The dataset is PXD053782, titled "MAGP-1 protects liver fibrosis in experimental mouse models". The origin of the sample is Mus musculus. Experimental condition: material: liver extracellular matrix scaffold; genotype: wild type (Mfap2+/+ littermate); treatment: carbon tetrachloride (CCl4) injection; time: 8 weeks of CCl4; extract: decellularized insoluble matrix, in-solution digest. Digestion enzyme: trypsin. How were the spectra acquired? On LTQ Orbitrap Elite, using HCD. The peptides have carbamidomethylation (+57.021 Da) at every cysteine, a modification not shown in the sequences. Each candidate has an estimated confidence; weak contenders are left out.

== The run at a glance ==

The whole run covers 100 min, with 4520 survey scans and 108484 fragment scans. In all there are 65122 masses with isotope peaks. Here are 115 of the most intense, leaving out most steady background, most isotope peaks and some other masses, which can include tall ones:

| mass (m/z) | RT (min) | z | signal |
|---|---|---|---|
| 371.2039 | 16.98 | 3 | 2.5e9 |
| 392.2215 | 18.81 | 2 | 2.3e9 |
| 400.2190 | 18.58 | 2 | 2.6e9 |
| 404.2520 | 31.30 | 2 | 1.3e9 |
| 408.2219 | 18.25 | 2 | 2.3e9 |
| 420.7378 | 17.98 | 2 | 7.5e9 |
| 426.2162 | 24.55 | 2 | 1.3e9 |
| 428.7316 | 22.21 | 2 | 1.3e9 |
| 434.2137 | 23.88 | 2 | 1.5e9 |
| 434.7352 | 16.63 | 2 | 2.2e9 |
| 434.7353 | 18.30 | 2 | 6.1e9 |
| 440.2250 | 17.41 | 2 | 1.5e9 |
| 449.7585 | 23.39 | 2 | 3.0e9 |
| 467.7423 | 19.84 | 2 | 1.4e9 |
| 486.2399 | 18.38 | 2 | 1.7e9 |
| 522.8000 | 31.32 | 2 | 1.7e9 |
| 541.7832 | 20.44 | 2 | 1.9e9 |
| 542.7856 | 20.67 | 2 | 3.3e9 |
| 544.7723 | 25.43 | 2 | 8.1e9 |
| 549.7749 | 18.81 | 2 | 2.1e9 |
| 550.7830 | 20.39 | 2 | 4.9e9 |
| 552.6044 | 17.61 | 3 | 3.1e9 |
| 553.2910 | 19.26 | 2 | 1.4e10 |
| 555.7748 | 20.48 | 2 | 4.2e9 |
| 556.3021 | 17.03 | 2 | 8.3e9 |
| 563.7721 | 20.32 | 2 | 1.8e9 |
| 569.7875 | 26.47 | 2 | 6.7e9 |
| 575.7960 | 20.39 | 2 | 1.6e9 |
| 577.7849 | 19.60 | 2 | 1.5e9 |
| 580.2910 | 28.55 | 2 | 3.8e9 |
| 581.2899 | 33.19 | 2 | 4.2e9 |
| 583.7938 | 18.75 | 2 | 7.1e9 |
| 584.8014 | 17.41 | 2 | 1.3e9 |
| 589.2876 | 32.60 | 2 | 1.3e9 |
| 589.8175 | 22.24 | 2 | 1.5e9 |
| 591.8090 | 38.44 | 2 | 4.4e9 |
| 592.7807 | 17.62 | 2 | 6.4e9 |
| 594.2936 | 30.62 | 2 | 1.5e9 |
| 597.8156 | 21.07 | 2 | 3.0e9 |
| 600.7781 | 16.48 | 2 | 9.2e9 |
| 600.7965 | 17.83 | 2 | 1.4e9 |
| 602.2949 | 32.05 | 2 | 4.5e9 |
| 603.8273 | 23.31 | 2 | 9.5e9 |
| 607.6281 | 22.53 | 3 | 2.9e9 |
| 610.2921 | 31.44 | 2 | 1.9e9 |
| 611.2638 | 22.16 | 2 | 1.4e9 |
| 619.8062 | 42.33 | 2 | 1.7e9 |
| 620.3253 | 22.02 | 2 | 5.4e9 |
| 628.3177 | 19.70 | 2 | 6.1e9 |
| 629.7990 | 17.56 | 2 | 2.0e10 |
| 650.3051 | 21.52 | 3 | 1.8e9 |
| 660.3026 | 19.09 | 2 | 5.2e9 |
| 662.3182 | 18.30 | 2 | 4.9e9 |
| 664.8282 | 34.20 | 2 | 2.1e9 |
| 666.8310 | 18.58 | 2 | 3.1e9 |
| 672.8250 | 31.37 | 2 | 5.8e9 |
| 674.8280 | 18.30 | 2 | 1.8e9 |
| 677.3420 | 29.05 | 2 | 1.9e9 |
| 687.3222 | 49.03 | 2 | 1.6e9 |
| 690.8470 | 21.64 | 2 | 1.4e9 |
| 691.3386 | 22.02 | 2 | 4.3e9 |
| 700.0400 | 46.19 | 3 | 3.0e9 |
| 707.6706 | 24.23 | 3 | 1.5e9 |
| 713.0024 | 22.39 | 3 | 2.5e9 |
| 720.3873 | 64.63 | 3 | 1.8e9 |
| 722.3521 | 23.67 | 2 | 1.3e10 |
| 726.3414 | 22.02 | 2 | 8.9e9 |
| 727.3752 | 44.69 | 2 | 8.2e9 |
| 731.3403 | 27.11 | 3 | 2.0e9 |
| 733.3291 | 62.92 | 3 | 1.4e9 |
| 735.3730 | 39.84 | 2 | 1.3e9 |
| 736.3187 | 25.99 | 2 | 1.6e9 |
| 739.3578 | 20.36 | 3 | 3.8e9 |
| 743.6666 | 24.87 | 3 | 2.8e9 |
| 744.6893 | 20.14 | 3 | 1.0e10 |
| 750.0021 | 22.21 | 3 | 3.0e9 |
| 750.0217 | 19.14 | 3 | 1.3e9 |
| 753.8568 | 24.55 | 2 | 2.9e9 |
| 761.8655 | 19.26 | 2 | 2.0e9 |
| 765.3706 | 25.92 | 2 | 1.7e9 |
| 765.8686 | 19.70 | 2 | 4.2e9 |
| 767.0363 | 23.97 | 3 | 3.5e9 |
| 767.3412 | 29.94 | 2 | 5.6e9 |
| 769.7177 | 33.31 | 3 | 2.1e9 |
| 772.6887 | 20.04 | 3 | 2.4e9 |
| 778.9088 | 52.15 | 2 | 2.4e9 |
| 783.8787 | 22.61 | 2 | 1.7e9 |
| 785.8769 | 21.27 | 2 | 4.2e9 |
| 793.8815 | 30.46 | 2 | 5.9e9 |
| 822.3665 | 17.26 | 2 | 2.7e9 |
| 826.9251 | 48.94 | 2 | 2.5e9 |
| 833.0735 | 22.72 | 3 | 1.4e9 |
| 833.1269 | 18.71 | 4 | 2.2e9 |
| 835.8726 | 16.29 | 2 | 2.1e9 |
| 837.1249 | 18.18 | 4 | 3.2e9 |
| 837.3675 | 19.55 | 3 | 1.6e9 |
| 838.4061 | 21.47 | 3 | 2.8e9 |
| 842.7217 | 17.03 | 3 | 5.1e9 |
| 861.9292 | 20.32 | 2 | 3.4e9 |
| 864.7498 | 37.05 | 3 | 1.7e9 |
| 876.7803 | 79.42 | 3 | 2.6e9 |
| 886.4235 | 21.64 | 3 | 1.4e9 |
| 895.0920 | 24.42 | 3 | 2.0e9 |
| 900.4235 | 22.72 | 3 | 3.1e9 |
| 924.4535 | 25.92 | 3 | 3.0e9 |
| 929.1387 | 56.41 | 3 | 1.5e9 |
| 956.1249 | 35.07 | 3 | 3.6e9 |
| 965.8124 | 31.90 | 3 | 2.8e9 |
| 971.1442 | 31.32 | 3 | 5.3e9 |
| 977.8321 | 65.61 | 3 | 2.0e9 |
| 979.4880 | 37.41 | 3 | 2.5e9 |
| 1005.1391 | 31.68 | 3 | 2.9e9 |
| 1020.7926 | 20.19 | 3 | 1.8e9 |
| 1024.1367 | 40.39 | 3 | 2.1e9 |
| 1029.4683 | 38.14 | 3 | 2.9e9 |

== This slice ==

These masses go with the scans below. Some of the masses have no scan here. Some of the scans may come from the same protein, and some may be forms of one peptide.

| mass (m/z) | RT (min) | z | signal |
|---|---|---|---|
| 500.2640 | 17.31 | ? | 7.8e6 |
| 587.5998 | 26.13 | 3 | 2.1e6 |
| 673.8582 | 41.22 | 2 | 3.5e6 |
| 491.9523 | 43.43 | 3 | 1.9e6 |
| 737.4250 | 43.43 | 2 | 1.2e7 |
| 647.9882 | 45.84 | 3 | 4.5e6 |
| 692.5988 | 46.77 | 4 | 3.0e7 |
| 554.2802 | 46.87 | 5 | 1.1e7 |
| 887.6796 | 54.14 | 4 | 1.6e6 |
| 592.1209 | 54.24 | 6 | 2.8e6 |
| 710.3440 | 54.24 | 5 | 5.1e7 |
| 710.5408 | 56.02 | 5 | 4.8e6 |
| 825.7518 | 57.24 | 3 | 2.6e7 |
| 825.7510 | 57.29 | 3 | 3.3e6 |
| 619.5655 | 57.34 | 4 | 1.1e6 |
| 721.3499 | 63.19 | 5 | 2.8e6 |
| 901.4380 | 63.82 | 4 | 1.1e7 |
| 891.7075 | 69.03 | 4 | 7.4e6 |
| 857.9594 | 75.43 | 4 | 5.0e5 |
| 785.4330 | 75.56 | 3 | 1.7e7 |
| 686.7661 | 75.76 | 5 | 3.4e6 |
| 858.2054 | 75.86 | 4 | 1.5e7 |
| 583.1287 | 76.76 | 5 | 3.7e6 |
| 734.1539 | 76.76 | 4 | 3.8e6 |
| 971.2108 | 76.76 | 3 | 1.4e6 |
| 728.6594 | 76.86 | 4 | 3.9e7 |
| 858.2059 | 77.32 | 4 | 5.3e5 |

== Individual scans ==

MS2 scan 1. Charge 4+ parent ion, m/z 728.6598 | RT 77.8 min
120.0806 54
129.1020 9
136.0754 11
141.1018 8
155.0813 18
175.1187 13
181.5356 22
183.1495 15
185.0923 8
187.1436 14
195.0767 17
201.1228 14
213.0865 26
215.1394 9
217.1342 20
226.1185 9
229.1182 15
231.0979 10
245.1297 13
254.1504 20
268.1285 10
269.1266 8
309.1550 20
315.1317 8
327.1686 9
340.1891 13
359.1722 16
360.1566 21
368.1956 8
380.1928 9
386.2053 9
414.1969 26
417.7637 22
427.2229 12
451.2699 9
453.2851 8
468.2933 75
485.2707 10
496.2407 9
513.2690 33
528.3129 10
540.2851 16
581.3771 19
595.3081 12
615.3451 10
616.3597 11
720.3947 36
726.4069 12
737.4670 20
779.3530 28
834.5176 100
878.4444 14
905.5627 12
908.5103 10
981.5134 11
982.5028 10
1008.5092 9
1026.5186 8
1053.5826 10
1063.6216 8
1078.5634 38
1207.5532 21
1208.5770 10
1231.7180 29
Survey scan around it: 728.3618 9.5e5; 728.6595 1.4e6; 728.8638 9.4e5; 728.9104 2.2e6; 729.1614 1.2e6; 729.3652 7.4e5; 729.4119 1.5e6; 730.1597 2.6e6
Sequences that fit:
  VEGGAVPLESSVLVTIEPAGTAPGVIPPVR | probable
Identified fragments: [(175.1187, "y1"), (468.2933, "y4"), (581.3771, "y5"), (737.4670, "y7"), (834.5176, "y8"), (417.7637, "y8++"), (905.5627, "y9"), (453.2851, "y9++"), (1063.6216, "y11"), (1231.7180, "y13"), (616.3597, "y13++"), (229.1182, "b2"), (414.1969, "b5"), (513.2690, "b6"), (1026.5186, "b11"), (451.2699, "y4-NH3"), (268.1285, "b3-H2O"), (1008.5092, "b11-H2O"), (201.1228, "a2"), (386.2053, "a5"), (485.2707, "a6"), (226.1185, "int(PAG)"), (254.1504, "int(PGV)"), (315.1317, "int(EGGA)"), (327.1686, "int(PAGT)"), (340.1891, "int(PLE)")]

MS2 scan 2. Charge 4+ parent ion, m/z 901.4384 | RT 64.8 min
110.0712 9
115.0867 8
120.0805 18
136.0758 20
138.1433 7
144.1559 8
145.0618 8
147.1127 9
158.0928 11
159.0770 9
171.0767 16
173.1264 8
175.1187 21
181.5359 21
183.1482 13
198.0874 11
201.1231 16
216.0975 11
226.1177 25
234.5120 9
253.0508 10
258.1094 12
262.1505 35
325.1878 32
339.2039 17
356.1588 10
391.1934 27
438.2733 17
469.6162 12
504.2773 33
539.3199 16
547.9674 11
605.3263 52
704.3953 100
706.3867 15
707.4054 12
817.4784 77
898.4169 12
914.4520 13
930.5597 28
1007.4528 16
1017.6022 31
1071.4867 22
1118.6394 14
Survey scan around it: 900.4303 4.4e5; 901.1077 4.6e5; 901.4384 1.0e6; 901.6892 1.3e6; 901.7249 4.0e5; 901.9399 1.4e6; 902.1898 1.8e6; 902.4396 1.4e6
Sequences that fit:
  IPQVTPADSGEYVCHVSN(deam)GAGSQETSLIVTIESR | probable
Identified fragments: [(175.1187, "y1"), (262.1505, "y2"), (391.1934, "y3"), (504.2773, "y4"), (605.3263, "y5"), (704.3953, "y6"), (817.4784, "y7"), (930.5597, "y8"), (1017.6022, "y9"), (1118.6394, "y10"), (339.2039, "b3"), (438.2733, "b4"), (539.3199, "b5"), (707.4054, "b7"), (158.0928, "y1-NH3"), (183.1482, "a2"), (145.0618, "int(SG)"), (198.0874, "int(SQ-H2O)"), (201.1231, "int(VT)"), (216.0975, "int(SQ)"), (226.1177, "int(PQ)"), (258.1094, "int(QE)"), (325.1878, "int(PQV)"), (110.0712, "imm(H)"), (136.0758, "imm(Y)")]

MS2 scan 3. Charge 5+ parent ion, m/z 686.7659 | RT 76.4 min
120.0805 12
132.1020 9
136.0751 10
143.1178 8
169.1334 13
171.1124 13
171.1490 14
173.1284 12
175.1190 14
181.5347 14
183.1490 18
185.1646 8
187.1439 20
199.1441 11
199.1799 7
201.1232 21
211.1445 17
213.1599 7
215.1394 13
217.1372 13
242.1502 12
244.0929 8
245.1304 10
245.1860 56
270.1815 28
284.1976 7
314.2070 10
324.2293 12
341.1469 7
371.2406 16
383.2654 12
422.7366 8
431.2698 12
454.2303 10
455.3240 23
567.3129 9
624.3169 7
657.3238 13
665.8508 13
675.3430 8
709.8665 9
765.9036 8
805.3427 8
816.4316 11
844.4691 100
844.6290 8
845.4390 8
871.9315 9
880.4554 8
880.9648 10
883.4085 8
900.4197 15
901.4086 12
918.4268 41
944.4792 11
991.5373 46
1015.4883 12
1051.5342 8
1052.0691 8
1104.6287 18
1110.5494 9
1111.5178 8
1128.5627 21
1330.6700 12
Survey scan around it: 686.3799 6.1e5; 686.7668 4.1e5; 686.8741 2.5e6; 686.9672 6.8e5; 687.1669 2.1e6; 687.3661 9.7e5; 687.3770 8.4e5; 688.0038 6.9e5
Sequences that fit:
  VVSGSGTQEASILVTIQQTLSPSHSQ(deam)SVVHPVR | favoured
Identified fragments: [(175.1190, "y1"), (371.2406, "y3"), (1330.6700, "y12"), (665.8508, "y12++"), (765.9036, "y14++"), (816.4316, "y15++"), (880.4554, "y16++"), (944.4792, "y17++"), (1051.5342, "y19++"), (199.1441, "b2"), (991.5373, "y9-H2O"), (657.3238, "y12-NH3++"), (871.9315, "y16-NH3++"), (171.1490, "a2"), (314.2070, "int(SIL)"), (880.9648, "y16++ M+1")]

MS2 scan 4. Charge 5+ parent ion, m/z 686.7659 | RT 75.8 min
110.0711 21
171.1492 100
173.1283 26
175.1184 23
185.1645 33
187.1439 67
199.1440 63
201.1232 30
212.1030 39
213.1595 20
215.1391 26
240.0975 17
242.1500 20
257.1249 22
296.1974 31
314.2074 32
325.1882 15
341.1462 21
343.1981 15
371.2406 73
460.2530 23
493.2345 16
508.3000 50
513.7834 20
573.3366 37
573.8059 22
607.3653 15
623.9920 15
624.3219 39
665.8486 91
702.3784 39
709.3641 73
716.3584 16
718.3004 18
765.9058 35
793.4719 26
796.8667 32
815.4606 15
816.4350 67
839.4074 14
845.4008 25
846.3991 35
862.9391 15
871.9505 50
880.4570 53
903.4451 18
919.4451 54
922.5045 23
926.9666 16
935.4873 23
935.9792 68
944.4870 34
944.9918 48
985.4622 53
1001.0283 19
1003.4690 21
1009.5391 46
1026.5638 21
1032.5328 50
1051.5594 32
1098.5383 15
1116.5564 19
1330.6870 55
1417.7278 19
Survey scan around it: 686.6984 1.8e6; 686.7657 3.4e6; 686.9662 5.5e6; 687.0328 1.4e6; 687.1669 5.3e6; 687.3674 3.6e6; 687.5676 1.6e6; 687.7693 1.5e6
Sequences that fit:
  VVSGSGTQEASILVTIQQTLSPSHSQ(deam)SVVHPVR | secure
Identified fragments: [(175.1184, "y1"), (371.2406, "y3"), (508.3000, "y4"), (607.3653, "y5"), (793.4719, "y7"), (922.5045, "y8"), (1009.5391, "y9"), (573.8059, "y10++"), (1330.6870, "y12"), (665.8486, "y12++"), (1417.7278, "y13"), (709.3641, "y13++"), (765.9058, "y14++"), (816.4350, "y15++"), (880.4570, "y16++"), (944.4870, "y17++"), (1001.0283, "y18++"), (1051.5594, "y19++"), (199.1440, "b2"), (343.1981, "b4"), (716.3584, "b8"), (845.4008, "b9"), (1003.4690, "b11"), (1116.5564, "b12"), (871.9505, "y16-NH3++"), (935.4873, "y17-H2O++"), (935.9792, "y17-NH3++"), (325.1882, "b4-H2O"), (985.4622, "b11-H2O"), (1098.5383, "b12-H2O"), (171.1492, "a2"), (173.1283, "int(SI-CO)"), (185.1645, "int(LV-CO)"), (187.1439, "int(TI-CO)"), (201.1232, "int(SI)"), (213.1595, "int(LV)"), (215.1391, "int(TI)"), (242.1500, "int(IQ)"), (257.1249, "int(QQ)"), (296.1974, "int(SIL-H2O)"), (314.2074, "int(SIL)"), (110.0711, "imm(H)"), (944.9918, "y17++ M+1")]

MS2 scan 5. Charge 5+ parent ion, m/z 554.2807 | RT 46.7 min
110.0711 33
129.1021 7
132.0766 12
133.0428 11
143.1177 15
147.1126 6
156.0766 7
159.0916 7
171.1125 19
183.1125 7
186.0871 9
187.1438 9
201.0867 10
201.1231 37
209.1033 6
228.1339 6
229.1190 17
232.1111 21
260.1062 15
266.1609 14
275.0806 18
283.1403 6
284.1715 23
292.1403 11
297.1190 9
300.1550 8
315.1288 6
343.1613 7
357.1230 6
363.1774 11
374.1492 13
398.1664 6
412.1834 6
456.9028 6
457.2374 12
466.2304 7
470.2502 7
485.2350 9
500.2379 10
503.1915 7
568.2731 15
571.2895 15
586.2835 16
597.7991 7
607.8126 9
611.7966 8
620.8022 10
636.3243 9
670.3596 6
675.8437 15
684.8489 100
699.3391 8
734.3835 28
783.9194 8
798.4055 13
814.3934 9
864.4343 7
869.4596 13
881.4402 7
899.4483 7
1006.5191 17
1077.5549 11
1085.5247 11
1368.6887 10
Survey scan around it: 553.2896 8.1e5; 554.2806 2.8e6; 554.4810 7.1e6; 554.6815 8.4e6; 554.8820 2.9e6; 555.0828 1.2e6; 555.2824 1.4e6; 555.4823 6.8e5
Sequences that fit:
  VAEGQTLDLNCVVPGHAHAQVTWHK | secure
Identified fragments: [(147.1126, "y1"), (284.1715, "y2"), (470.2502, "y3"), (670.3596, "y5"), (869.4596, "y7"), (1006.5191, "y8"), (1077.5549, "y9"), (607.8126, "y10++"), (636.3243, "y11++"), (1368.6887, "y12"), (684.8489, "y12++"), (456.9028, "y12+++"), (734.3835, "y13++"), (783.9194, "y14++"), (171.1125, "b2"), (300.1550, "b3"), (485.2350, "b5"), (586.2835, "b6"), (814.3934, "b8"), (881.4402, "b17++"), (129.1021, "y1-H2O"), (266.1609, "y2-H2O"), (675.8437, "y12-H2O++"), (568.2731, "b6-H2O"), (143.1177, "a2"), (457.2374, "a5"), (183.1125, "int(VT-H2O)"), (186.0871, "int(GQ)"), (201.0867, "int(AE)"), (201.1231, "int(VT)"), (209.1033, "int(HA)"), (228.1339, "int(LN)"), (229.1190, "int(LD)"), (232.1111, "int(CV-CO)"), (260.1062, "int(CV)"), (275.0806, "int(NC)"), (292.1403, "int(PGH)"), (297.1190, "int(EGQ-H2O)"), (315.1288, "int(EGQ)"), (343.1613, "int(DLN)"), (363.1774, "int(PGHA)"), (374.1492, "int(NCV)"), (500.2379, "int(PGHAH)"), (503.1915, "int(DLNC)"), (110.0711, "imm(H)"), (133.0428, "imm(C(cam))"), (159.0916, "imm(W)")]

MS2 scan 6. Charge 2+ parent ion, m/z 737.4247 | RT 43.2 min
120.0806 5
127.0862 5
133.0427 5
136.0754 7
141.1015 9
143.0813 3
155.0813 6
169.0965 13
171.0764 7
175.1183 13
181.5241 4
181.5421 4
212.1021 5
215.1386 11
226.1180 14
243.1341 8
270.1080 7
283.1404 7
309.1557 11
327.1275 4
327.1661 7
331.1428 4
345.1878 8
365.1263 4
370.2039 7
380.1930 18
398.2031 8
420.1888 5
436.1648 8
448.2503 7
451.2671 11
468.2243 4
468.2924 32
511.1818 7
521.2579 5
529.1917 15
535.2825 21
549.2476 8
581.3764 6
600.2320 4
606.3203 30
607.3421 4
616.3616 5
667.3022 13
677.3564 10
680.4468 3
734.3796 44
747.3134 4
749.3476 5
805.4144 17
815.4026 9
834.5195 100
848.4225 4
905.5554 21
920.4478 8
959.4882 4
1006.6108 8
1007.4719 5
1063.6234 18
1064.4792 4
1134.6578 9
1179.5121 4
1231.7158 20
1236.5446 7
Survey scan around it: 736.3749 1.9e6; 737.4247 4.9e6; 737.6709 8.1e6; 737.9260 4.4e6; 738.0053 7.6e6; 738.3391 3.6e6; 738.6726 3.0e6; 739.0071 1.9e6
Relative to scan 1, the neutral mass is about 1437.78 Da lighter. The peaks in common include scan 1's y1, y4, y5, y8, y9, y11, y13 and y13++.
Sequences that fit:
  IEPAGTAPGVIPPVR | secure
Identified fragments: [(175.1183, "y1"), (468.2924, "y4"), (581.3764, "y5"), (680.4468, "y6"), (834.5195, "y8"), (905.5554, "y9"), (1006.6108, "y10"), (1063.6234, "y11"), (1134.6578, "y12"), (1231.7158, "y13"), (616.3616, "y13++"), (243.1341, "b2"), (451.2671, "y4-NH3"), (215.1386, "a2"), (226.1180, "int(PAG)"), (327.1661, "int(PAGT)"), (398.2031, "int(PAGTA)")]

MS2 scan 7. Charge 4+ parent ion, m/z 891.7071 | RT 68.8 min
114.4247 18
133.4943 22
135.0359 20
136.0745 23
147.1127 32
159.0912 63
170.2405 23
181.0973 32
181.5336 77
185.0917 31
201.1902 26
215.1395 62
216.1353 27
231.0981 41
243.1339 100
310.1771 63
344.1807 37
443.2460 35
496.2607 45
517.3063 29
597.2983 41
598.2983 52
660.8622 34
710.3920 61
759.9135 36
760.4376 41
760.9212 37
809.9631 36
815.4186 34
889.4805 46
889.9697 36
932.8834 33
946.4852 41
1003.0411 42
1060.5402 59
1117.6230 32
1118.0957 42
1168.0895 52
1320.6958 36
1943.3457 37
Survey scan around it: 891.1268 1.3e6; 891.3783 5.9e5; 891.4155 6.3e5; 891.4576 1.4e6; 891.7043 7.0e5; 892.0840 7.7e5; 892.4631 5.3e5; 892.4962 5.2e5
Sequences that fit:
  IETSSPTVTEGQTLDLNCVVVGRPQATITWYK | probable
Identified fragments: [(147.1127, "y1"), (310.1771, "y2"), (496.2607, "y3"), (597.2983, "y4"), (710.3920, "y5"), (1320.6958, "y11"), (660.8622, "y11++"), (759.9135, "y13++"), (889.4805, "y15++"), (946.4852, "y16++"), (1003.0411, "y17++"), (1060.5402, "y18++"), (243.1339, "b2"), (344.1807, "b3"), (815.4186, "b8"), (215.1395, "a2"), (185.0917, "int(SP)"), (231.0981, "int(ET)"), (136.0745, "imm(Y)"), (159.0912, "imm(W)")]

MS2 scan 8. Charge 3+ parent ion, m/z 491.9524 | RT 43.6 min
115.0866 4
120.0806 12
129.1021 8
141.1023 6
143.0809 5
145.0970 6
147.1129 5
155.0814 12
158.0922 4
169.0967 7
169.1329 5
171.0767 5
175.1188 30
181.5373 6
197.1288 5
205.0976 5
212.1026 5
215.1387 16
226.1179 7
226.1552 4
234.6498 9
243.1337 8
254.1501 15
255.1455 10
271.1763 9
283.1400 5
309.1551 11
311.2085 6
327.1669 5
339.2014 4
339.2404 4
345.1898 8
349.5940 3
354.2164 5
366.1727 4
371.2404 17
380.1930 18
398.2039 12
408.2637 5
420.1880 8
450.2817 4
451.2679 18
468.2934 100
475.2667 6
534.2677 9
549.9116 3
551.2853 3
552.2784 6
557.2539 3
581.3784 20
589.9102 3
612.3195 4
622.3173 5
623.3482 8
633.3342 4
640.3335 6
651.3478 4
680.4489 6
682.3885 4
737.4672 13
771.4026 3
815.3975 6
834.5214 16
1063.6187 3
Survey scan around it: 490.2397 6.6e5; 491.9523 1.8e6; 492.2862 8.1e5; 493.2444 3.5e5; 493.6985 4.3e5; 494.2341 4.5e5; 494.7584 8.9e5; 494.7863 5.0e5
The same neutral mass as scan 6, at another charge and at about the same time. The peaks in common include scan 6's b2, y1, y4, y5, y6, y8 and y11.
Sequences that fit:
  IEPAGTAPGVIPPVR | secure
Identified fragments: [(175.1188, "y1"), (371.2404, "y3"), (468.2934, "y4"), (234.6498, "y4++"), (581.3784, "y5"), (680.4489, "y6"), (737.4672, "y7"), (834.5214, "y8"), (1063.6187, "y11"), (243.1337, "b2"), (640.3335, "b7"), (158.0922, "y1-NH3"), (354.2164, "y3-NH3"), (450.2817, "y4-H2O"), (451.2679, "y4-NH3"), (551.2853, "b6-H2O"), (622.3173, "b7-H2O"), (215.1387, "a2"), (141.1023, "int(PA-CO)"), (155.0814, "int(PG)"), (169.0967, "int(PA)"), (169.1329, "int(PV-CO)"), (197.1288, "int(PV)"), (226.1179, "int(PAG)"), (254.1501, "int(PGV)"), (327.1669, "int(PAGT)"), (398.2039, "int(PAGTA)")]

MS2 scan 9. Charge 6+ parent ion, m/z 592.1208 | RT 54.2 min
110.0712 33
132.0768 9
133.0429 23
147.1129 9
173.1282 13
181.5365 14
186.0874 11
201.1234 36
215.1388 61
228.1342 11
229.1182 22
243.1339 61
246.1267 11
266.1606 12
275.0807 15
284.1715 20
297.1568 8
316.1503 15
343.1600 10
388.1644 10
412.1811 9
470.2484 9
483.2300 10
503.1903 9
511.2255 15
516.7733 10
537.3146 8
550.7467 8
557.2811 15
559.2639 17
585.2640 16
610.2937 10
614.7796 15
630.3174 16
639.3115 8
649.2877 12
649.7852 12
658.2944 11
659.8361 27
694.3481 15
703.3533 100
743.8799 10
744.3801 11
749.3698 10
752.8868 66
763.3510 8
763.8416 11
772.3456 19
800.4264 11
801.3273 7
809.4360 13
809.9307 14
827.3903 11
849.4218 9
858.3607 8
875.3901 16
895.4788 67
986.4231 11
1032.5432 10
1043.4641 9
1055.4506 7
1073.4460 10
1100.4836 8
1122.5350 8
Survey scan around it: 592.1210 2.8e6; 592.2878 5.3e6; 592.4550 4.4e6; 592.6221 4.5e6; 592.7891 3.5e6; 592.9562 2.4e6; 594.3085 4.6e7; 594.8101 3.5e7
Sequences that fit:
  IESSSSHVSEGQSLDLNCLVSGQTHPQISWHK | secure
Identified fragments: [(147.1129, "y1"), (284.1715, "y2"), (470.2484, "y3"), (557.2811, "y4"), (895.4788, "y7"), (1032.5432, "y8"), (516.7733, "y8++"), (659.8361, "y11++"), (703.3533, "y12++"), (752.8868, "y13++"), (809.4360, "y14++"), (243.1339, "b2"), (827.3903, "b8"), (1043.4641, "b10"), (1100.4836, "b11"), (550.7467, "b11++"), (614.7796, "b12++"), (658.2944, "b13++"), (772.3456, "b15++"), (266.1606, "y2-H2O"), (694.3481, "y12-H2O++"), (743.8799, "y13-H2O++"), (744.3801, "y13-NH3++"), (800.4264, "y14-H2O++"), (649.2877, "b13-H2O++"), (649.7852, "b13-NH3++"), (763.8416, "b15-NH3++"), (215.1388, "a2"), (173.1282, "int(SL-CO)"), (186.0874, "int(GQ)"), (201.1234, "int(SL)"), (228.1342, "int(LN)"), (229.1182, "int(LD)"), (275.0807, "int(NC)"), (316.1503, "int(VSE)"), (343.1600, "int(DLN)"), (388.1644, "int(LNC)"), (503.1903, "int(DLNC)"), (749.3698, "int(PQISWH)"), (110.0712, "imm(H)"), (133.0429, "imm(C(cam))"), (809.9307, "y14++ M+1")]

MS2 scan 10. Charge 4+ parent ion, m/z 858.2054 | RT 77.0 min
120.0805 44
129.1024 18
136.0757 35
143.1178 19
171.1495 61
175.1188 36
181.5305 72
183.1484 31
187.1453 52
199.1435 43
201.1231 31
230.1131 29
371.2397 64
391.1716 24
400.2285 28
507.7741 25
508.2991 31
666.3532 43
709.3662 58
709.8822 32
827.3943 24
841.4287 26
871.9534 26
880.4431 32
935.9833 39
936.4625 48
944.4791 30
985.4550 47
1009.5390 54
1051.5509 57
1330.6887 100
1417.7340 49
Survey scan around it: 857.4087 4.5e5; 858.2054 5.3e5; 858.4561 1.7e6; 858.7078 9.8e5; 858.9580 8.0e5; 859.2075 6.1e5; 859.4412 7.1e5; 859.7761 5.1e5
Same neutral mass as scan 4, in a different charge state. Recurring here: that scan's y4, y9, y12, y13, y13++, y16++, y17++ and y19++.
Sequences that fit:
  VVSGSGTQEASILVTIQQTLSPSHSQ(deam)SVVHPVR | probable
Identified fragments: [(175.1188, "y1"), (371.2397, "y3"), (508.2991, "y4"), (1009.5390, "y9"), (1330.6887, "y12"), (1417.7340, "y13"), (709.3662, "y13++"), (880.4431, "y16++"), (944.4791, "y17++"), (1051.5509, "y19++"), (199.1435, "b2"), (871.9534, "y16-NH3++"), (935.9833, "y17-NH3++"), (827.3943, "b9-H2O"), (985.4550, "b11-H2O"), (171.1495, "a2"), (201.1231, "int(SI)"), (230.1131, "int(TQ)")]

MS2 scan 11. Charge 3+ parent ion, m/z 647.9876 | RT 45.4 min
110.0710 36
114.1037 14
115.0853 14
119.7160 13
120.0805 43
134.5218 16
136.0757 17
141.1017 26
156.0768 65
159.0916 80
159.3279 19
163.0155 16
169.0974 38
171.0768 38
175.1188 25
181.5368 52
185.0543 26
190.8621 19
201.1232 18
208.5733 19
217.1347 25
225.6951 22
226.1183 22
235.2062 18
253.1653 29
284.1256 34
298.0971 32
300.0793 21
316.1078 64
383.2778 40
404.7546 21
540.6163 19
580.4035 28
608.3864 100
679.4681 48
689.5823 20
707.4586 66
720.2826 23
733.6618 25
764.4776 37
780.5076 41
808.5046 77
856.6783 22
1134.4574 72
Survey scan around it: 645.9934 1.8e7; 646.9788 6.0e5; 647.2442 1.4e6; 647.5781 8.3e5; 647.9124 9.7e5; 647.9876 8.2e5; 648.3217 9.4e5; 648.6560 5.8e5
Sequences that fit:
  LRIPQVTPADSGEYVCH | probable
Identified fragments: [(156.0768, "y1"), (316.1078, "y2"), (1134.4574, "y10"), (383.2778, "b3"), (608.3864, "b5"), (707.4586, "b6"), (808.5046, "b7"), (404.7546, "b7++"), (298.0971, "y2-H2O"), (253.1653, "b2-NH3"), (780.5076, "a7"), (284.1256, "int(PAD)"), (110.0710, "imm(H)"), (136.0757, "imm(Y)")]

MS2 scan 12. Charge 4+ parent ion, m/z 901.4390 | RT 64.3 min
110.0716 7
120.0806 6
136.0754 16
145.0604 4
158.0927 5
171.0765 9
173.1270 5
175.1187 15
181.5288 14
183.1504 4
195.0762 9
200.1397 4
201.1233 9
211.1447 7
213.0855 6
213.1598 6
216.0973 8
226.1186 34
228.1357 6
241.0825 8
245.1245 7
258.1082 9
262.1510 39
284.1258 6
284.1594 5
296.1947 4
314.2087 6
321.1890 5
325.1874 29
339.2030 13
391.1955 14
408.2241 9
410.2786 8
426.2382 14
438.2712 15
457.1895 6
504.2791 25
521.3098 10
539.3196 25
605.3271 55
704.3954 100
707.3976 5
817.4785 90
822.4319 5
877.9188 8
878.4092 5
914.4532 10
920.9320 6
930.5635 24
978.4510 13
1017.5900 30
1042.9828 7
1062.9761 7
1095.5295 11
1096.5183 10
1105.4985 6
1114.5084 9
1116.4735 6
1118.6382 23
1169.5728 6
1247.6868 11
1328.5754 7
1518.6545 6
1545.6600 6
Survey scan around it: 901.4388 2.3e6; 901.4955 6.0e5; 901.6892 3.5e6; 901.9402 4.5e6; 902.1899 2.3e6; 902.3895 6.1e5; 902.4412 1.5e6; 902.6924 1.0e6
Same precursor as scan 2. The peaks in common include scan 2's y3, y4, y5, y6, y7, y8, y9 and y10.
Sequences that fit:
  IPQVTPADSGEYVCHVSN(deam)GAGSQETSLIVTIESR | probable
Identified fragments: [(175.1187, "y1"), (262.1510, "y2"), (391.1955, "y3"), (504.2791, "y4"), (605.3271, "y5"), (704.3954, "y6"), (817.4785, "y7"), (930.5635, "y8"), (1017.5900, "y9"), (1118.6382, "y10"), (1247.6868, "y11"), (211.1447, "b2"), (339.2030, "b3"), (438.2712, "b4"), (539.3196, "b5"), (822.4319, "b8"), (1095.5295, "b11"), (920.9320, "b17++"), (978.4510, "b18++"), (1114.5084, "b22++"), (158.0927, "y1-NH3"), (245.1245, "y2-NH3"), (321.1890, "b3-H2O"), (521.3098, "b5-H2O"), (1105.4985, "b22-H2O++"), (1328.5754, "b26-NH3++"), (183.1504, "a2"), (410.2786, "a4"), (145.0604, "int(SG)"), (173.1270, "int(VT-CO)"), (200.1397, "int(QV-CO)"), (201.1233, "int(VT)"), (213.1598, "int(IV)"), (216.0973, "int(SQ)"), (226.1186, "int(PQ)"), (228.1357, "int(QV)"), (258.1082, "int(QE)"), (284.1258, "int(PAD)"), (296.1947, "int(SLI-H2O)"), (314.2087, "int(SLI)"), (325.1874, "int(PQV)"), (426.2382, "int(PQVT)"), (110.0716, "imm(H)"), (136.0754, "imm(Y)")]

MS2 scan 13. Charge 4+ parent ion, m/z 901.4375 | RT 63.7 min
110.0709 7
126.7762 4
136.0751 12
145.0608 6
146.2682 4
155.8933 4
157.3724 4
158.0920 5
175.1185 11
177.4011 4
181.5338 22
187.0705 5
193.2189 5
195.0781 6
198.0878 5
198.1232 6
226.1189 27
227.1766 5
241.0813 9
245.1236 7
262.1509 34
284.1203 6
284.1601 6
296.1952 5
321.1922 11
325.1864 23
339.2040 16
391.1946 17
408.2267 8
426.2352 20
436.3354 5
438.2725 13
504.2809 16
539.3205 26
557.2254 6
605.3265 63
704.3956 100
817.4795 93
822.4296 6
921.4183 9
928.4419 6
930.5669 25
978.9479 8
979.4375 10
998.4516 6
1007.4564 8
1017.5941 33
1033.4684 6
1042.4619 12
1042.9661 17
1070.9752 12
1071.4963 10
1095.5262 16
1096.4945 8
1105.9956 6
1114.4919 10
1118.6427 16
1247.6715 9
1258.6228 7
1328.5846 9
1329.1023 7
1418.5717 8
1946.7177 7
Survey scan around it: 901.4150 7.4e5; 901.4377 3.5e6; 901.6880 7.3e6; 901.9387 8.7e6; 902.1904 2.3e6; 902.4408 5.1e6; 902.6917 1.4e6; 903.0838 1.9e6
The same precursor as scan 2. Recurring here: scan 2's y3, y4, y5, y6, y7, y8, y9 and y10.
Sequences that fit:
  IPQVTPADSGEYVCHVSN(deam)GAGSQETSLIVTIESR | favoured
Identified fragments: [(175.1185, "y1"), (262.1509, "y2"), (391.1946, "y3"), (504.2809, "y4"), (605.3265, "y5"), (704.3956, "y6"), (817.4795, "y7"), (930.5669, "y8"), (1017.5941, "y9"), (1118.6427, "y10"), (1247.6715, "y11"), (339.2040, "b3"), (438.2725, "b4"), (539.3205, "b5"), (822.4296, "b8"), (1095.5262, "b11"), (1042.4619, "b20++"), (1070.9752, "b21++"), (1114.4919, "b22++"), (158.0920, "y1-NH3"), (245.1236, "y2-NH3"), (321.1922, "b3-H2O"), (998.4516, "b19-NH3++"), (1033.4684, "b20-H2O++"), (1105.9956, "b22-NH3++"), (1328.5846, "b26-NH3++"), (145.0608, "int(SG)"), (187.0705, "int(AD)"), (198.1232, "int(PQ-CO)"), (226.1189, "int(PQ)"), (227.1766, "int(LI)"), (325.1864, "int(PQV)"), (426.2352, "int(PQVT)"), (110.0709, "imm(H)"), (136.0751, "imm(Y)"), (1042.9661, "b20++ M+1")]

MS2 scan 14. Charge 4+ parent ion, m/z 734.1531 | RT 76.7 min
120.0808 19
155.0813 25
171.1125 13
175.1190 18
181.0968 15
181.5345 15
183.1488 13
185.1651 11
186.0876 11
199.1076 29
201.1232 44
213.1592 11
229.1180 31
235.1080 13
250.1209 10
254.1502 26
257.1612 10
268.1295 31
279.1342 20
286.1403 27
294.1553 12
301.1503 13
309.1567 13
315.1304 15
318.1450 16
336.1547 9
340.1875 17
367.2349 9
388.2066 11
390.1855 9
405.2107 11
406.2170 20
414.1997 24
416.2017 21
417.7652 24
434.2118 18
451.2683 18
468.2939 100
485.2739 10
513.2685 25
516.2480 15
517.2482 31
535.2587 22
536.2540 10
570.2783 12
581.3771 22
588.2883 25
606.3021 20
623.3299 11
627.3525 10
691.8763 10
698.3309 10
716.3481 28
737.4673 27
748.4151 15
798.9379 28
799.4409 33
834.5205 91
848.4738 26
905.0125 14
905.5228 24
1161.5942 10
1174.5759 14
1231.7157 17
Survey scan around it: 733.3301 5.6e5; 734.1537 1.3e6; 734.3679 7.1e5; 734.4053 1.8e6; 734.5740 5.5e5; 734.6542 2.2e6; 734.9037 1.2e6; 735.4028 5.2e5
Against scan 1, the neutral mass is about 21.97 Da heavier. Recurring here: scan 1's b6, y1, y4, y5, y7, y8, y8++ and y13.
Sequences that fit:
  VEGGAVPLESSVLVTIEPAGTAPGVIPPVR with a sodium ion in place of a proton (+21.982 Da) (unlocalised) | probable
Identified fragments: [(175.1190, "y1"), (468.2939, "y4"), (581.3771, "y5"), (737.4673, "y7"), (834.5205, "y8"), (417.7652, "y8++"), (1231.7157, "y13"), (691.8763, "y14++"), (748.4151, "y15++"), (798.9379, "y16++"), (848.4738, "y17++"), (905.0125, "y18++"), (229.1180, "b2"), (286.1403, "b3"), (414.1997, "b5"), (513.2685, "b6"), (257.1612, "y2-NH3"), (451.2683, "y4-NH3"), (268.1295, "b3-H2O"), (201.1232, "a2"), (485.2739, "a6"), (155.0813, "int(PG)"), (171.1125, "int(AV)"), (185.1651, "int(VL-CO)"), (186.0876, "int(GGA)"), (213.1592, "int(VL)"), (254.1502, "int(PGV)"), (301.1503, "int(AGTA)"), (315.1304, "int(EGGA)"), (340.1875, "int(PLE)"), (367.2349, "int(PGVI)"), (799.4409, "y16++ M+1")]

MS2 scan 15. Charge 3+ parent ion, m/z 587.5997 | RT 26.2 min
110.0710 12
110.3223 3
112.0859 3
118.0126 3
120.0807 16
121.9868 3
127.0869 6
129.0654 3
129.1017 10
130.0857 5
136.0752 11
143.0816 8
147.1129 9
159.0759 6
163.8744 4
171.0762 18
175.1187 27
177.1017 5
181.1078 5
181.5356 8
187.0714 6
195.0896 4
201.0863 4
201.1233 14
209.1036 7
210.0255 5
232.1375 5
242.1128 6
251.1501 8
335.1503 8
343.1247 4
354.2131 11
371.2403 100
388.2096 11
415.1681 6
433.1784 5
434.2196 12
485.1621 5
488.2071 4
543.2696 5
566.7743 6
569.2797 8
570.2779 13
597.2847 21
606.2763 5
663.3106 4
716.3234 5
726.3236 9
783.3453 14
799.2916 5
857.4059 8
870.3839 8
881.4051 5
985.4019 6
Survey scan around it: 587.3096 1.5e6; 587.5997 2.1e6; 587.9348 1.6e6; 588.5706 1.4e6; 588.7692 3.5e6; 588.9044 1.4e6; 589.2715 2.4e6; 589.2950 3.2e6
Sequences that fit:
  LHHMSVADSGEYVCR | secure
Identified fragments: [(175.1187, "y1"), (335.1503, "y2"), (434.2196, "y3"), (597.2847, "y4"), (726.3236, "y5"), (783.3453, "y6"), (870.3839, "y7"), (985.4019, "y8"), (251.1501, "b2"), (388.2096, "b3"), (606.2763, "b5"), (110.0710, "imm(H)"), (112.0859, "imm(R-NH3)"), (136.0752, "imm(Y)")]

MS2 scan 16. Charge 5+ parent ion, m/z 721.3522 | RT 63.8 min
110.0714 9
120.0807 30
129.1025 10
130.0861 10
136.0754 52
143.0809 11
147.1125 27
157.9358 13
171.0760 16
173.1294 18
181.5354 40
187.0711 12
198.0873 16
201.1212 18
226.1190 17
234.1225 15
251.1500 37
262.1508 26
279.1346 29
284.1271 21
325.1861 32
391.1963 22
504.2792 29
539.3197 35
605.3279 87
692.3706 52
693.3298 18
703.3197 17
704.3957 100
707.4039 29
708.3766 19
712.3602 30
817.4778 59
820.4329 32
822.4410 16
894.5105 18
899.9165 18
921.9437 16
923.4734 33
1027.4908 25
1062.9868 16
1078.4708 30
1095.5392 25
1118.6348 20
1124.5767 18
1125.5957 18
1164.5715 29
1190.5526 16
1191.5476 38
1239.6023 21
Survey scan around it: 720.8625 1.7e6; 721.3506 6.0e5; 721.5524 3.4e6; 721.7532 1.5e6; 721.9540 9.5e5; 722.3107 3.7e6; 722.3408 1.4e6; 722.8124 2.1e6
Same neutral mass as scan 2, in a different charge state. The peaks in common include scan 2's b7, y2, y3, y4, y5, y6, y7 and y10.
Sequences that fit:
  IPQVTPADSGEYVCHVSN(deam)GAGSQETSLIVTIESR | probable
Identified fragments: [(262.1508, "y2"), (391.1963, "y3"), (504.2792, "y4"), (605.3279, "y5"), (704.3957, "y6"), (817.4778, "y7"), (1118.6348, "y10"), (539.3197, "b5"), (707.4039, "b7"), (822.4410, "b8"), (1095.5392, "b11"), (1164.5715, "y22-NH3++"), (187.0711, "int(AD)"), (226.1190, "int(PQ)"), (284.1271, "int(PAD)"), (325.1861, "int(PQV)"), (110.0714, "imm(H)"), (136.0754, "imm(Y)")]

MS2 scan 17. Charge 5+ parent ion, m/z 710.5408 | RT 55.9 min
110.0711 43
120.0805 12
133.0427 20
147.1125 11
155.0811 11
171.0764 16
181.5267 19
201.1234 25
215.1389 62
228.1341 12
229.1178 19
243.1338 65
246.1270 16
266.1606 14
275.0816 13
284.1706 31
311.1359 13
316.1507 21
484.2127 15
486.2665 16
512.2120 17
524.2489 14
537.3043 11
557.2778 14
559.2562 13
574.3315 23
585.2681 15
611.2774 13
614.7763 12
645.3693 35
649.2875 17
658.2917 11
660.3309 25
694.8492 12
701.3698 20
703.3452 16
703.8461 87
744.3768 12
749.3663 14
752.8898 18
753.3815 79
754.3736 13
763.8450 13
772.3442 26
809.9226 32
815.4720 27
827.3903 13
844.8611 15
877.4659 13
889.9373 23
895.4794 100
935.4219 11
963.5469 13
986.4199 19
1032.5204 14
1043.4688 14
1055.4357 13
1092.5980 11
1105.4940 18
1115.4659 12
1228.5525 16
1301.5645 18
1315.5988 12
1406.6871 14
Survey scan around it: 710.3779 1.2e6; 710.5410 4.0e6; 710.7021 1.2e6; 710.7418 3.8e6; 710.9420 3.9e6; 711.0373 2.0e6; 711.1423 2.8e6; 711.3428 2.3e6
Against scan 9, this peptide measures about 0.99 Da heavier. The peaks in common include scan 9's b12++, b13++, b15++, y1, y2, y4, y7 and y8. Shifted by that mass, divided by the ion's charge: scan 9's y11++ to 660.3309, y12++ to 703.8461, y13++ to 753.3815, y14++ to 809.9226.
Sequences that fit:
  IESSSSHVSEGQSLDLNCLVSGQ(deam)THPQISWHK | probable
Identified fragments: [(147.1125, "y1"), (284.1706, "y2"), (557.2778, "y4"), (895.4794, "y7"), (1032.5204, "y8"), (660.3309, "y11++"), (1406.6871, "y12"), (703.8461, "y12++"), (753.3815, "y13++"), (809.9226, "y14++"), (889.9373, "y15++"), (243.1338, "b2"), (827.3903, "b8"), (1043.4688, "b10"), (1228.5525, "b12"), (614.7763, "b12++"), (1315.5988, "b13"), (658.2917, "b13++"), (772.3442, "b15++"), (266.1606, "y2-H2O"), (877.4659, "y7-H2O"), (694.8492, "y12-H2O++"), (744.3768, "y13-H2O++"), (649.2875, "b13-H2O++"), (763.8450, "b15-NH3++"), (215.1389, "a2"), (201.1234, "int(SL)"), (228.1341, "int(LN)"), (229.1178, "int(LD)"), (275.0816, "int(NC)"), (316.1507, "int(VSE)"), (110.0711, "imm(H)"), (133.0427, "imm(C(cam))")]

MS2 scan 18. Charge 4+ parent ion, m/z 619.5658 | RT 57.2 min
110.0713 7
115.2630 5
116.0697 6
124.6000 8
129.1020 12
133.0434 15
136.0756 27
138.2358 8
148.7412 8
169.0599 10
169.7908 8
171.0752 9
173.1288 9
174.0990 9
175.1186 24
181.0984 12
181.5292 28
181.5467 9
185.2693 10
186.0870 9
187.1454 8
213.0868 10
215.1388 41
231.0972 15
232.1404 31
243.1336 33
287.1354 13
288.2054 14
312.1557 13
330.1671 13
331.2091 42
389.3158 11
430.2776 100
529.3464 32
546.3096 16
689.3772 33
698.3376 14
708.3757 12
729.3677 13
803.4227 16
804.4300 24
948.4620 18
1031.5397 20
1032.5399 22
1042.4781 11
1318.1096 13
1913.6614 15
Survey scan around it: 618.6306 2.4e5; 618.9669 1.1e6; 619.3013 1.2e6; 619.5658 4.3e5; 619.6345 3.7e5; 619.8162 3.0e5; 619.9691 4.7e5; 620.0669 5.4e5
Sequences that fit:
  IETSSPTVTEGQTLDLNCVVVGR | probable
Identified fragments: [(175.1186, "y1"), (232.1404, "y2"), (331.2091, "y3"), (430.2776, "y4"), (529.3464, "y5"), (689.3772, "y6"), (803.4227, "y7"), (1031.5397, "y9"), (243.1336, "b2"), (698.3376, "b7-H2O"), (215.1388, "a2"), (186.0870, "int(GQ)"), (213.0868, "int(ET-H2O)"), (231.0972, "int(ET)"), (287.1354, "int(GQT)"), (312.1557, "int(VTE-H2O)"), (330.1671, "int(VTE)"), (133.0434, "imm(C(cam))"), (1032.5399, "y9 M+1")]

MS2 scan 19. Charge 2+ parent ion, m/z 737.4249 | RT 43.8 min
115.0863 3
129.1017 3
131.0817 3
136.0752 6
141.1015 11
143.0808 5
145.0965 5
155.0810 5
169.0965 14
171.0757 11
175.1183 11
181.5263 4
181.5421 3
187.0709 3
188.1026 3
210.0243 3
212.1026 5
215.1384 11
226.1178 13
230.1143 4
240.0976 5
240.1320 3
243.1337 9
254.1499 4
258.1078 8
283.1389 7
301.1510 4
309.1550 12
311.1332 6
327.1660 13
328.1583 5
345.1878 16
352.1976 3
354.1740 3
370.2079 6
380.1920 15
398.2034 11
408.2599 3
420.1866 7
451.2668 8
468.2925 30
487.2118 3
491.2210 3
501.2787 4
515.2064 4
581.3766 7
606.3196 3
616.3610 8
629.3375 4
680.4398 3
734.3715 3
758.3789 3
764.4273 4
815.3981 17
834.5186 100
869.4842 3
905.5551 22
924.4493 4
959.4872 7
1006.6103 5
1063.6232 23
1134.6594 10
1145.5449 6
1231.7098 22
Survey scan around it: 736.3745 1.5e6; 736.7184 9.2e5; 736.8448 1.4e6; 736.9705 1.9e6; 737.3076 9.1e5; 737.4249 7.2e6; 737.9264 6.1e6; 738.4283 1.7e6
Same neutral mass as scan 8, in a different charge state and at about the same time. Recurring here: that scan's b2, y1, y4, y5, y6, y8 and y11.
Sequences that fit:
  IEPAGTAPGVIPPVR | secure
Identified fragments: [(175.1183, "y1"), (468.2925, "y4"), (581.3766, "y5"), (680.4398, "y6"), (834.5186, "y8"), (905.5551, "y9"), (1006.6103, "y10"), (1063.6232, "y11"), (1134.6594, "y12"), (1231.7098, "y13"), (616.3610, "y13++"), (243.1337, "b2"), (451.2668, "y4-NH3"), (215.1384, "a2"), (141.1015, "int(PA-CO)"), (155.0810, "int(PG)"), (169.0965, "int(PA)"), (212.1026, "int(AGT-H2O)"), (226.1178, "int(PAG)"), (230.1143, "int(AGT)"), (254.1499, "int(PGV)"), (301.1510, "int(AGTA)"), (327.1660, "int(PAGT)"), (398.2034, "int(PAGTA)")]

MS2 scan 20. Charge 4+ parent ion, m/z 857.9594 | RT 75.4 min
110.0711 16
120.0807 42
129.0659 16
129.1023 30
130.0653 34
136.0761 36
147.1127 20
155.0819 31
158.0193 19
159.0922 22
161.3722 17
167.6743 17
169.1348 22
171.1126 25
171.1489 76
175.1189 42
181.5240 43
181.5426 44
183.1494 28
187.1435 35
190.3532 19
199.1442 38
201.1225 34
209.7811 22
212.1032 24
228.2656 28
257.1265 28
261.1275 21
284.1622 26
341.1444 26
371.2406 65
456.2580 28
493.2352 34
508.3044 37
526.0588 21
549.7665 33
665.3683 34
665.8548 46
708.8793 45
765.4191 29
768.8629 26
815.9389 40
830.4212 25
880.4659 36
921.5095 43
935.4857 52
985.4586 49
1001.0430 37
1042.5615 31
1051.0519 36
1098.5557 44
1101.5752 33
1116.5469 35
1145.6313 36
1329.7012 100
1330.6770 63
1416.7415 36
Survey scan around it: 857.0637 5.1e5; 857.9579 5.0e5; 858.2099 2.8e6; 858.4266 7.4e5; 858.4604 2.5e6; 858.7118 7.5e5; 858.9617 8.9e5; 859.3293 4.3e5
Compared with scan 10, this peptide measures about 0.98 Da lighter. Recurring here: that scan's b2, y1, y3 and y4. Shifted by that mass, divided by the ion's charge: that scan's y12 to 1329.7012, y13 to 1416.7415, y13++ to 708.8793, y19++ to 1051.0519.
Sequences that fit:
  VVSGSGTQEASILVTIQQTLSPSHSQSVVHPVR | probable
Identified fragments: [(175.1189, "y1"), (371.2406, "y3"), (508.3044, "y4"), (921.5095, "y8"), (1145.6313, "y10"), (1329.7012, "y12"), (1416.7415, "y13"), (708.8793, "y13++"), (765.4191, "y14++"), (815.9389, "y15++"), (1051.0519, "y19++"), (199.1442, "b2"), (1116.5469, "b12"), (935.4857, "y17-NH3++"), (1042.5615, "y19-NH3++"), (985.4586, "b11-H2O"), (1098.5557, "b12-H2O"), (171.1489, "a2"), (201.1225, "int(SI)"), (257.1265, "int(QQ)"), (110.0711, "imm(H)")]

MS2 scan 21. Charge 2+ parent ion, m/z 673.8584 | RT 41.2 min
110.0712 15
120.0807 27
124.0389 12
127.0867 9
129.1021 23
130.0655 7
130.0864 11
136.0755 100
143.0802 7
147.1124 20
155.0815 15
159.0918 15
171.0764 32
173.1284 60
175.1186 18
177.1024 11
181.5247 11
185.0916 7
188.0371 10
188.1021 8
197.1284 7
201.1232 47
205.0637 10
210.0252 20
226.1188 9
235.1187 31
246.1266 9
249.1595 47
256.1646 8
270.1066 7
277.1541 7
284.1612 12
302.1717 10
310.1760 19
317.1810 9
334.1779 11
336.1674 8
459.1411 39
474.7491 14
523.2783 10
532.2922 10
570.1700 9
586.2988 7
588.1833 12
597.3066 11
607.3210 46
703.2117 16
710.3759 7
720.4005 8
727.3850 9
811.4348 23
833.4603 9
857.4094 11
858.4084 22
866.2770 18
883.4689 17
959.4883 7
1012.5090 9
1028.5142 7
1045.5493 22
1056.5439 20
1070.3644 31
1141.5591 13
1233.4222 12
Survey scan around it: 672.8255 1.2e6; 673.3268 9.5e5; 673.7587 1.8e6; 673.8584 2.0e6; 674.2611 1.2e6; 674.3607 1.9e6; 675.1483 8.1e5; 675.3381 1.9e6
Sequences that fit:
  SLTPHTITWYK | secure
Identified fragments: [(147.1124, "y1"), (310.1760, "y2"), (597.3066, "y4"), (710.3759, "y5"), (811.4348, "y6"), (474.7491, "y7++"), (1045.5493, "y8"), (523.2783, "y8++"), (201.1232, "b2"), (302.1717, "b3"), (129.1021, "y1-H2O"), (130.0864, "y1-NH3"), (1028.5142, "y8-NH3"), (284.1612, "b3-H2O"), (833.4603, "b8-H2O"), (173.1284, "a2"), (336.1674, "int(TPH)"), (110.0712, "imm(H)"), (136.0755, "imm(Y)"), (159.0918, "imm(W)")]

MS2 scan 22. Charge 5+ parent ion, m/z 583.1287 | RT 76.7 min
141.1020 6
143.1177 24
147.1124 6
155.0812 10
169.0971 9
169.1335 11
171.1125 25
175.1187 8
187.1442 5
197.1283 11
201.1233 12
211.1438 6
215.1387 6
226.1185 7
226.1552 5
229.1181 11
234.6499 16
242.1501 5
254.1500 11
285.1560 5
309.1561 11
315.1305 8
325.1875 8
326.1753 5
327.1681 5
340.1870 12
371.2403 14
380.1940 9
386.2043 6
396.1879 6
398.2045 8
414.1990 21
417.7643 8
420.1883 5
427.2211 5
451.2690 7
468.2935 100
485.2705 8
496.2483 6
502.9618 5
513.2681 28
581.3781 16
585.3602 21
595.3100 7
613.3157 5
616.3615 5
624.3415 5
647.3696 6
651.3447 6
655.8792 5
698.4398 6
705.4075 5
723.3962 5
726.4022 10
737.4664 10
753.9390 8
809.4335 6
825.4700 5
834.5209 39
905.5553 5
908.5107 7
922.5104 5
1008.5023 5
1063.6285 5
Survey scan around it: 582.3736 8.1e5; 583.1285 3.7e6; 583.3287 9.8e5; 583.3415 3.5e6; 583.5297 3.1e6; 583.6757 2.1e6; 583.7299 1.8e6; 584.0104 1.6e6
The same neutral mass as scan 1, in a different charge state. Recurring here: scan 1's y4, y5, y7, y8, y8++, y9, y11 and y13++.
Sequences that fit:
  VEGGAVPLESSVLVTIEPAGTAPGVIPPVR | probable
Identified fragments: [(175.1187, "y1"), (371.2403, "y3"), (468.2935, "y4"), (234.6499, "y4++"), (581.3781, "y5"), (737.4664, "y7"), (834.5209, "y8"), (417.7643, "y8++"), (905.5553, "y9"), (1063.6285, "y11"), (616.3615, "y13++"), (229.1181, "b2"), (414.1990, "b5"), (513.2681, "b6"), (451.2690, "y4-NH3"), (396.1879, "b5-H2O"), (1008.5023, "b11-H2O"), (201.1233, "a2"), (386.2043, "a5"), (485.2705, "a6"), (141.1020, "int(PA-CO)"), (143.1177, "int(AV-CO)"), (155.0812, "int(PG)"), (169.0971, "int(PA)"), (169.1335, "int(VP-CO)"), (171.1125, "int(AV)"), (187.1442, "int(TI-CO)"), (197.1283, "int(VP)"), (211.1438, "int(PL)"), (215.1387, "int(TI)"), (226.1185, "int(PAG)"), (254.1500, "int(PGV)"), (285.1560, "int(GGAV)"), (315.1305, "int(EGGA)"), (325.1875, "int(GAVP)"), (327.1681, "int(PAGT)"), (340.1870, "int(PLE)"), (398.2045, "int(PAGTA)"), (427.2211, "int(PLES)"), (613.3157, "int(PLESSV)")]

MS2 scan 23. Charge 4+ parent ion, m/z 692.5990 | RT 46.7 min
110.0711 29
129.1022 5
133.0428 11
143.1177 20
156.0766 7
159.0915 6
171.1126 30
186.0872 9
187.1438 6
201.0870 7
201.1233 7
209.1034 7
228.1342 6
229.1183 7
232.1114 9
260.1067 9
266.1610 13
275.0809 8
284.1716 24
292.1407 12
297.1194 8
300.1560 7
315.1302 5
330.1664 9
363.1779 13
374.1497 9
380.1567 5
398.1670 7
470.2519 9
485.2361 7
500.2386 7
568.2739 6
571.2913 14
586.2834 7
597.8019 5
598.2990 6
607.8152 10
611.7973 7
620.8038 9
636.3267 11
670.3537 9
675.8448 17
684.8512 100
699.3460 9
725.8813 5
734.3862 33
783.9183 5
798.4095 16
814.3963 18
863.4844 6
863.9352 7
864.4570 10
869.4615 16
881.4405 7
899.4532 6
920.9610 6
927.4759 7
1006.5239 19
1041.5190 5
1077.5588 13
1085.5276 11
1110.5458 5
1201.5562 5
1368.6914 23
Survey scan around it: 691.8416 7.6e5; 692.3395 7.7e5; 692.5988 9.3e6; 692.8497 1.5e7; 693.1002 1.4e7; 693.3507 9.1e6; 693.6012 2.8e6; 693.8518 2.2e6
The same neutral mass as scan 5, in a different charge state and at about the same time. Recurring here: scan 5's y8, y9, y10++, y11++, y12, y12++, y13++ and y14++.
Sequences that fit:
  VAEGQTLDLNCVVPGHAHAQVTWHK | secure
Identified fragments: [(284.1716, "y2"), (470.2519, "y3"), (869.4615, "y7"), (1006.5239, "y8"), (1077.5588, "y9"), (607.8152, "y10++"), (636.3267, "y11++"), (1368.6914, "y12"), (684.8512, "y12++"), (734.3862, "y13++"), (783.9183, "y14++"), (863.9352, "y15++"), (920.9610, "y16++"), (171.1126, "b2"), (300.1560, "b3"), (485.2361, "b5"), (586.2834, "b6"), (814.3963, "b8"), (927.4759, "b9"), (1041.5190, "b10"), (1201.5562, "b11"), (881.4405, "b17++"), (129.1022, "y1-H2O"), (266.1610, "y2-H2O"), (675.8448, "y12-H2O++"), (725.8813, "y13-NH3++"), (568.2739, "b6-H2O"), (143.1177, "a2"), (186.0872, "int(GQ)"), (201.0870, "int(AE)"), (201.1233, "int(VT)"), (209.1034, "int(HA)"), (228.1342, "int(LN)"), (229.1183, "int(LD)"), (232.1114, "int(CV-CO)"), (260.1067, "int(CV)"), (275.0809, "int(NC)"), (292.1407, "int(PGH)"), (297.1194, "int(EGQ-H2O)"), (315.1302, "int(EGQ)"), (330.1664, "int(TLD)"), (363.1779, "int(PGHA)"), (374.1497, "int(NCV)"), (500.2386, "int(PGHAH)"), (110.0711, "imm(H)"), (133.0428, "imm(C(cam))"), (159.0915, "imm(W)")]

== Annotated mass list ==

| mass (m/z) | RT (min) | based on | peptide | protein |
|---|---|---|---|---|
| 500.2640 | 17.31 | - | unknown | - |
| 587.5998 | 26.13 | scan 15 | LHHMSVADSGEYVCR | Hspg2 |
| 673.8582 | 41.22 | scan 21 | SLTPHTITWYK | Hspg2 |
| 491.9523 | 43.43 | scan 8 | IEPAGTAPGVIPPVR | Hspg2 |
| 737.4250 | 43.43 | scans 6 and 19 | IEPAGTAPGVIPPVR | Hspg2 |
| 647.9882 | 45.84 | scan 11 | LRIPQVTPADSGEYVCH | Hspg2 |
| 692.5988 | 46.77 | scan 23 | VAEGQTLDLNCVVPGHAHAQVTWHK | Hspg2 |
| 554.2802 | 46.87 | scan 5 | VAEGQTLDLNCVVPGHAHAQVTWHK | Hspg2 |
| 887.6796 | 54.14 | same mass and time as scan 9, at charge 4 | IESSSSHVSEGQSLDLNCLVSGQTHPQISWHK | Hspg2 |
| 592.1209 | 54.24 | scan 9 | IESSSSHVSEGQSLDLNCLVSGQTHPQISWHK | Hspg2 |
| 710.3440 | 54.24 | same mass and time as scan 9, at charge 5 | IESSSSHVSEGQSLDLNCLVSGQTHPQISWHK | Hspg2 |
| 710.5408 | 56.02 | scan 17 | IESSSSHVSEGQSLDLNCLVSGQ(deam)THPQISWHK | Hspg2 |
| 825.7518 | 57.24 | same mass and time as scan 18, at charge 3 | IETSSPTVTEGQTLDLNCVVVGR | Hspg2 |
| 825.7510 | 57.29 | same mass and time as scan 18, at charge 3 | IETSSPTVTEGQTLDLNCVVVGR | Hspg2 |
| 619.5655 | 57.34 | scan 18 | IETSSPTVTEGQTLDLNCVVVGR | Hspg2 |
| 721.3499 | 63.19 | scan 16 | IPQVTPADSGEYVCHVSN(deam)GAGSQETSLIVTIESR | Hspg2 |
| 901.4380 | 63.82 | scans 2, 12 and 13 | IPQVTPADSGEYVCHVSN(deam)GAGSQETSLIVTIESR | Hspg2 |
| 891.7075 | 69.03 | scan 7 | IETSSPTVTEGQTLDLNCVVVGRPQATITWYK | Hspg2 |
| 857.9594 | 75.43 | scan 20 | VVSGSGTQEASILVTIQQTLSPSHSQSVVHPVR | Hspg2 |
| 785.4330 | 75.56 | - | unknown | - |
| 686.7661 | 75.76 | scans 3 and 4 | VVSGSGTQEASILVTIQQTLSPSHSQ(deam)SVVHPVR | Hspg2 |
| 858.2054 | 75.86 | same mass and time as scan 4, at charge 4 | VVSGSGTQEASILVTIQQTLSPSHSQ(deam)SVVHPVR | Hspg2 |
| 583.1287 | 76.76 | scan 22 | VEGGAVPLESSVLVTIEPAGTAPGVIPPVR | Hspg2 |
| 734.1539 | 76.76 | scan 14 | VEGGAVPLESSVLVTIEPAGTAPGVIPPVR, carrying a sodium ion in place of a proton (+21.982 Da) at an undetermined site | Hspg2 |
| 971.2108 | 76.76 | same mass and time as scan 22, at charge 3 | VEGGAVPLESSVLVTIEPAGTAPGVIPPVR | Hspg2 |
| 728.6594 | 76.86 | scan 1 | VEGGAVPLESSVLVTIEPAGTAPGVIPPVR | Hspg2 |
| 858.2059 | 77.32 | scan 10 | VVSGSGTQEASILVTIQQTLSPSHSQ(deam)SVVHPVR | Hspg2 |

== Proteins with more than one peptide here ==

- Scans 1, 2, 4, 5, 6, 7, 8, 9, 10, 11, 12, 14, 15, 16, 17, 18, 19, 20, 21, 22 and 23: 11 peptides of Basement membrane-specific heparan sulfate proteoglycan core protein (Hspg2, E9PZ16). These scans cover residues 2409-2470, 2503-2535, 2557-2567, 2583-2618, 2632-2663, 2681-2695 and 2736-2760 of its 4383 residues. Scans 3 and 13 may belong here too.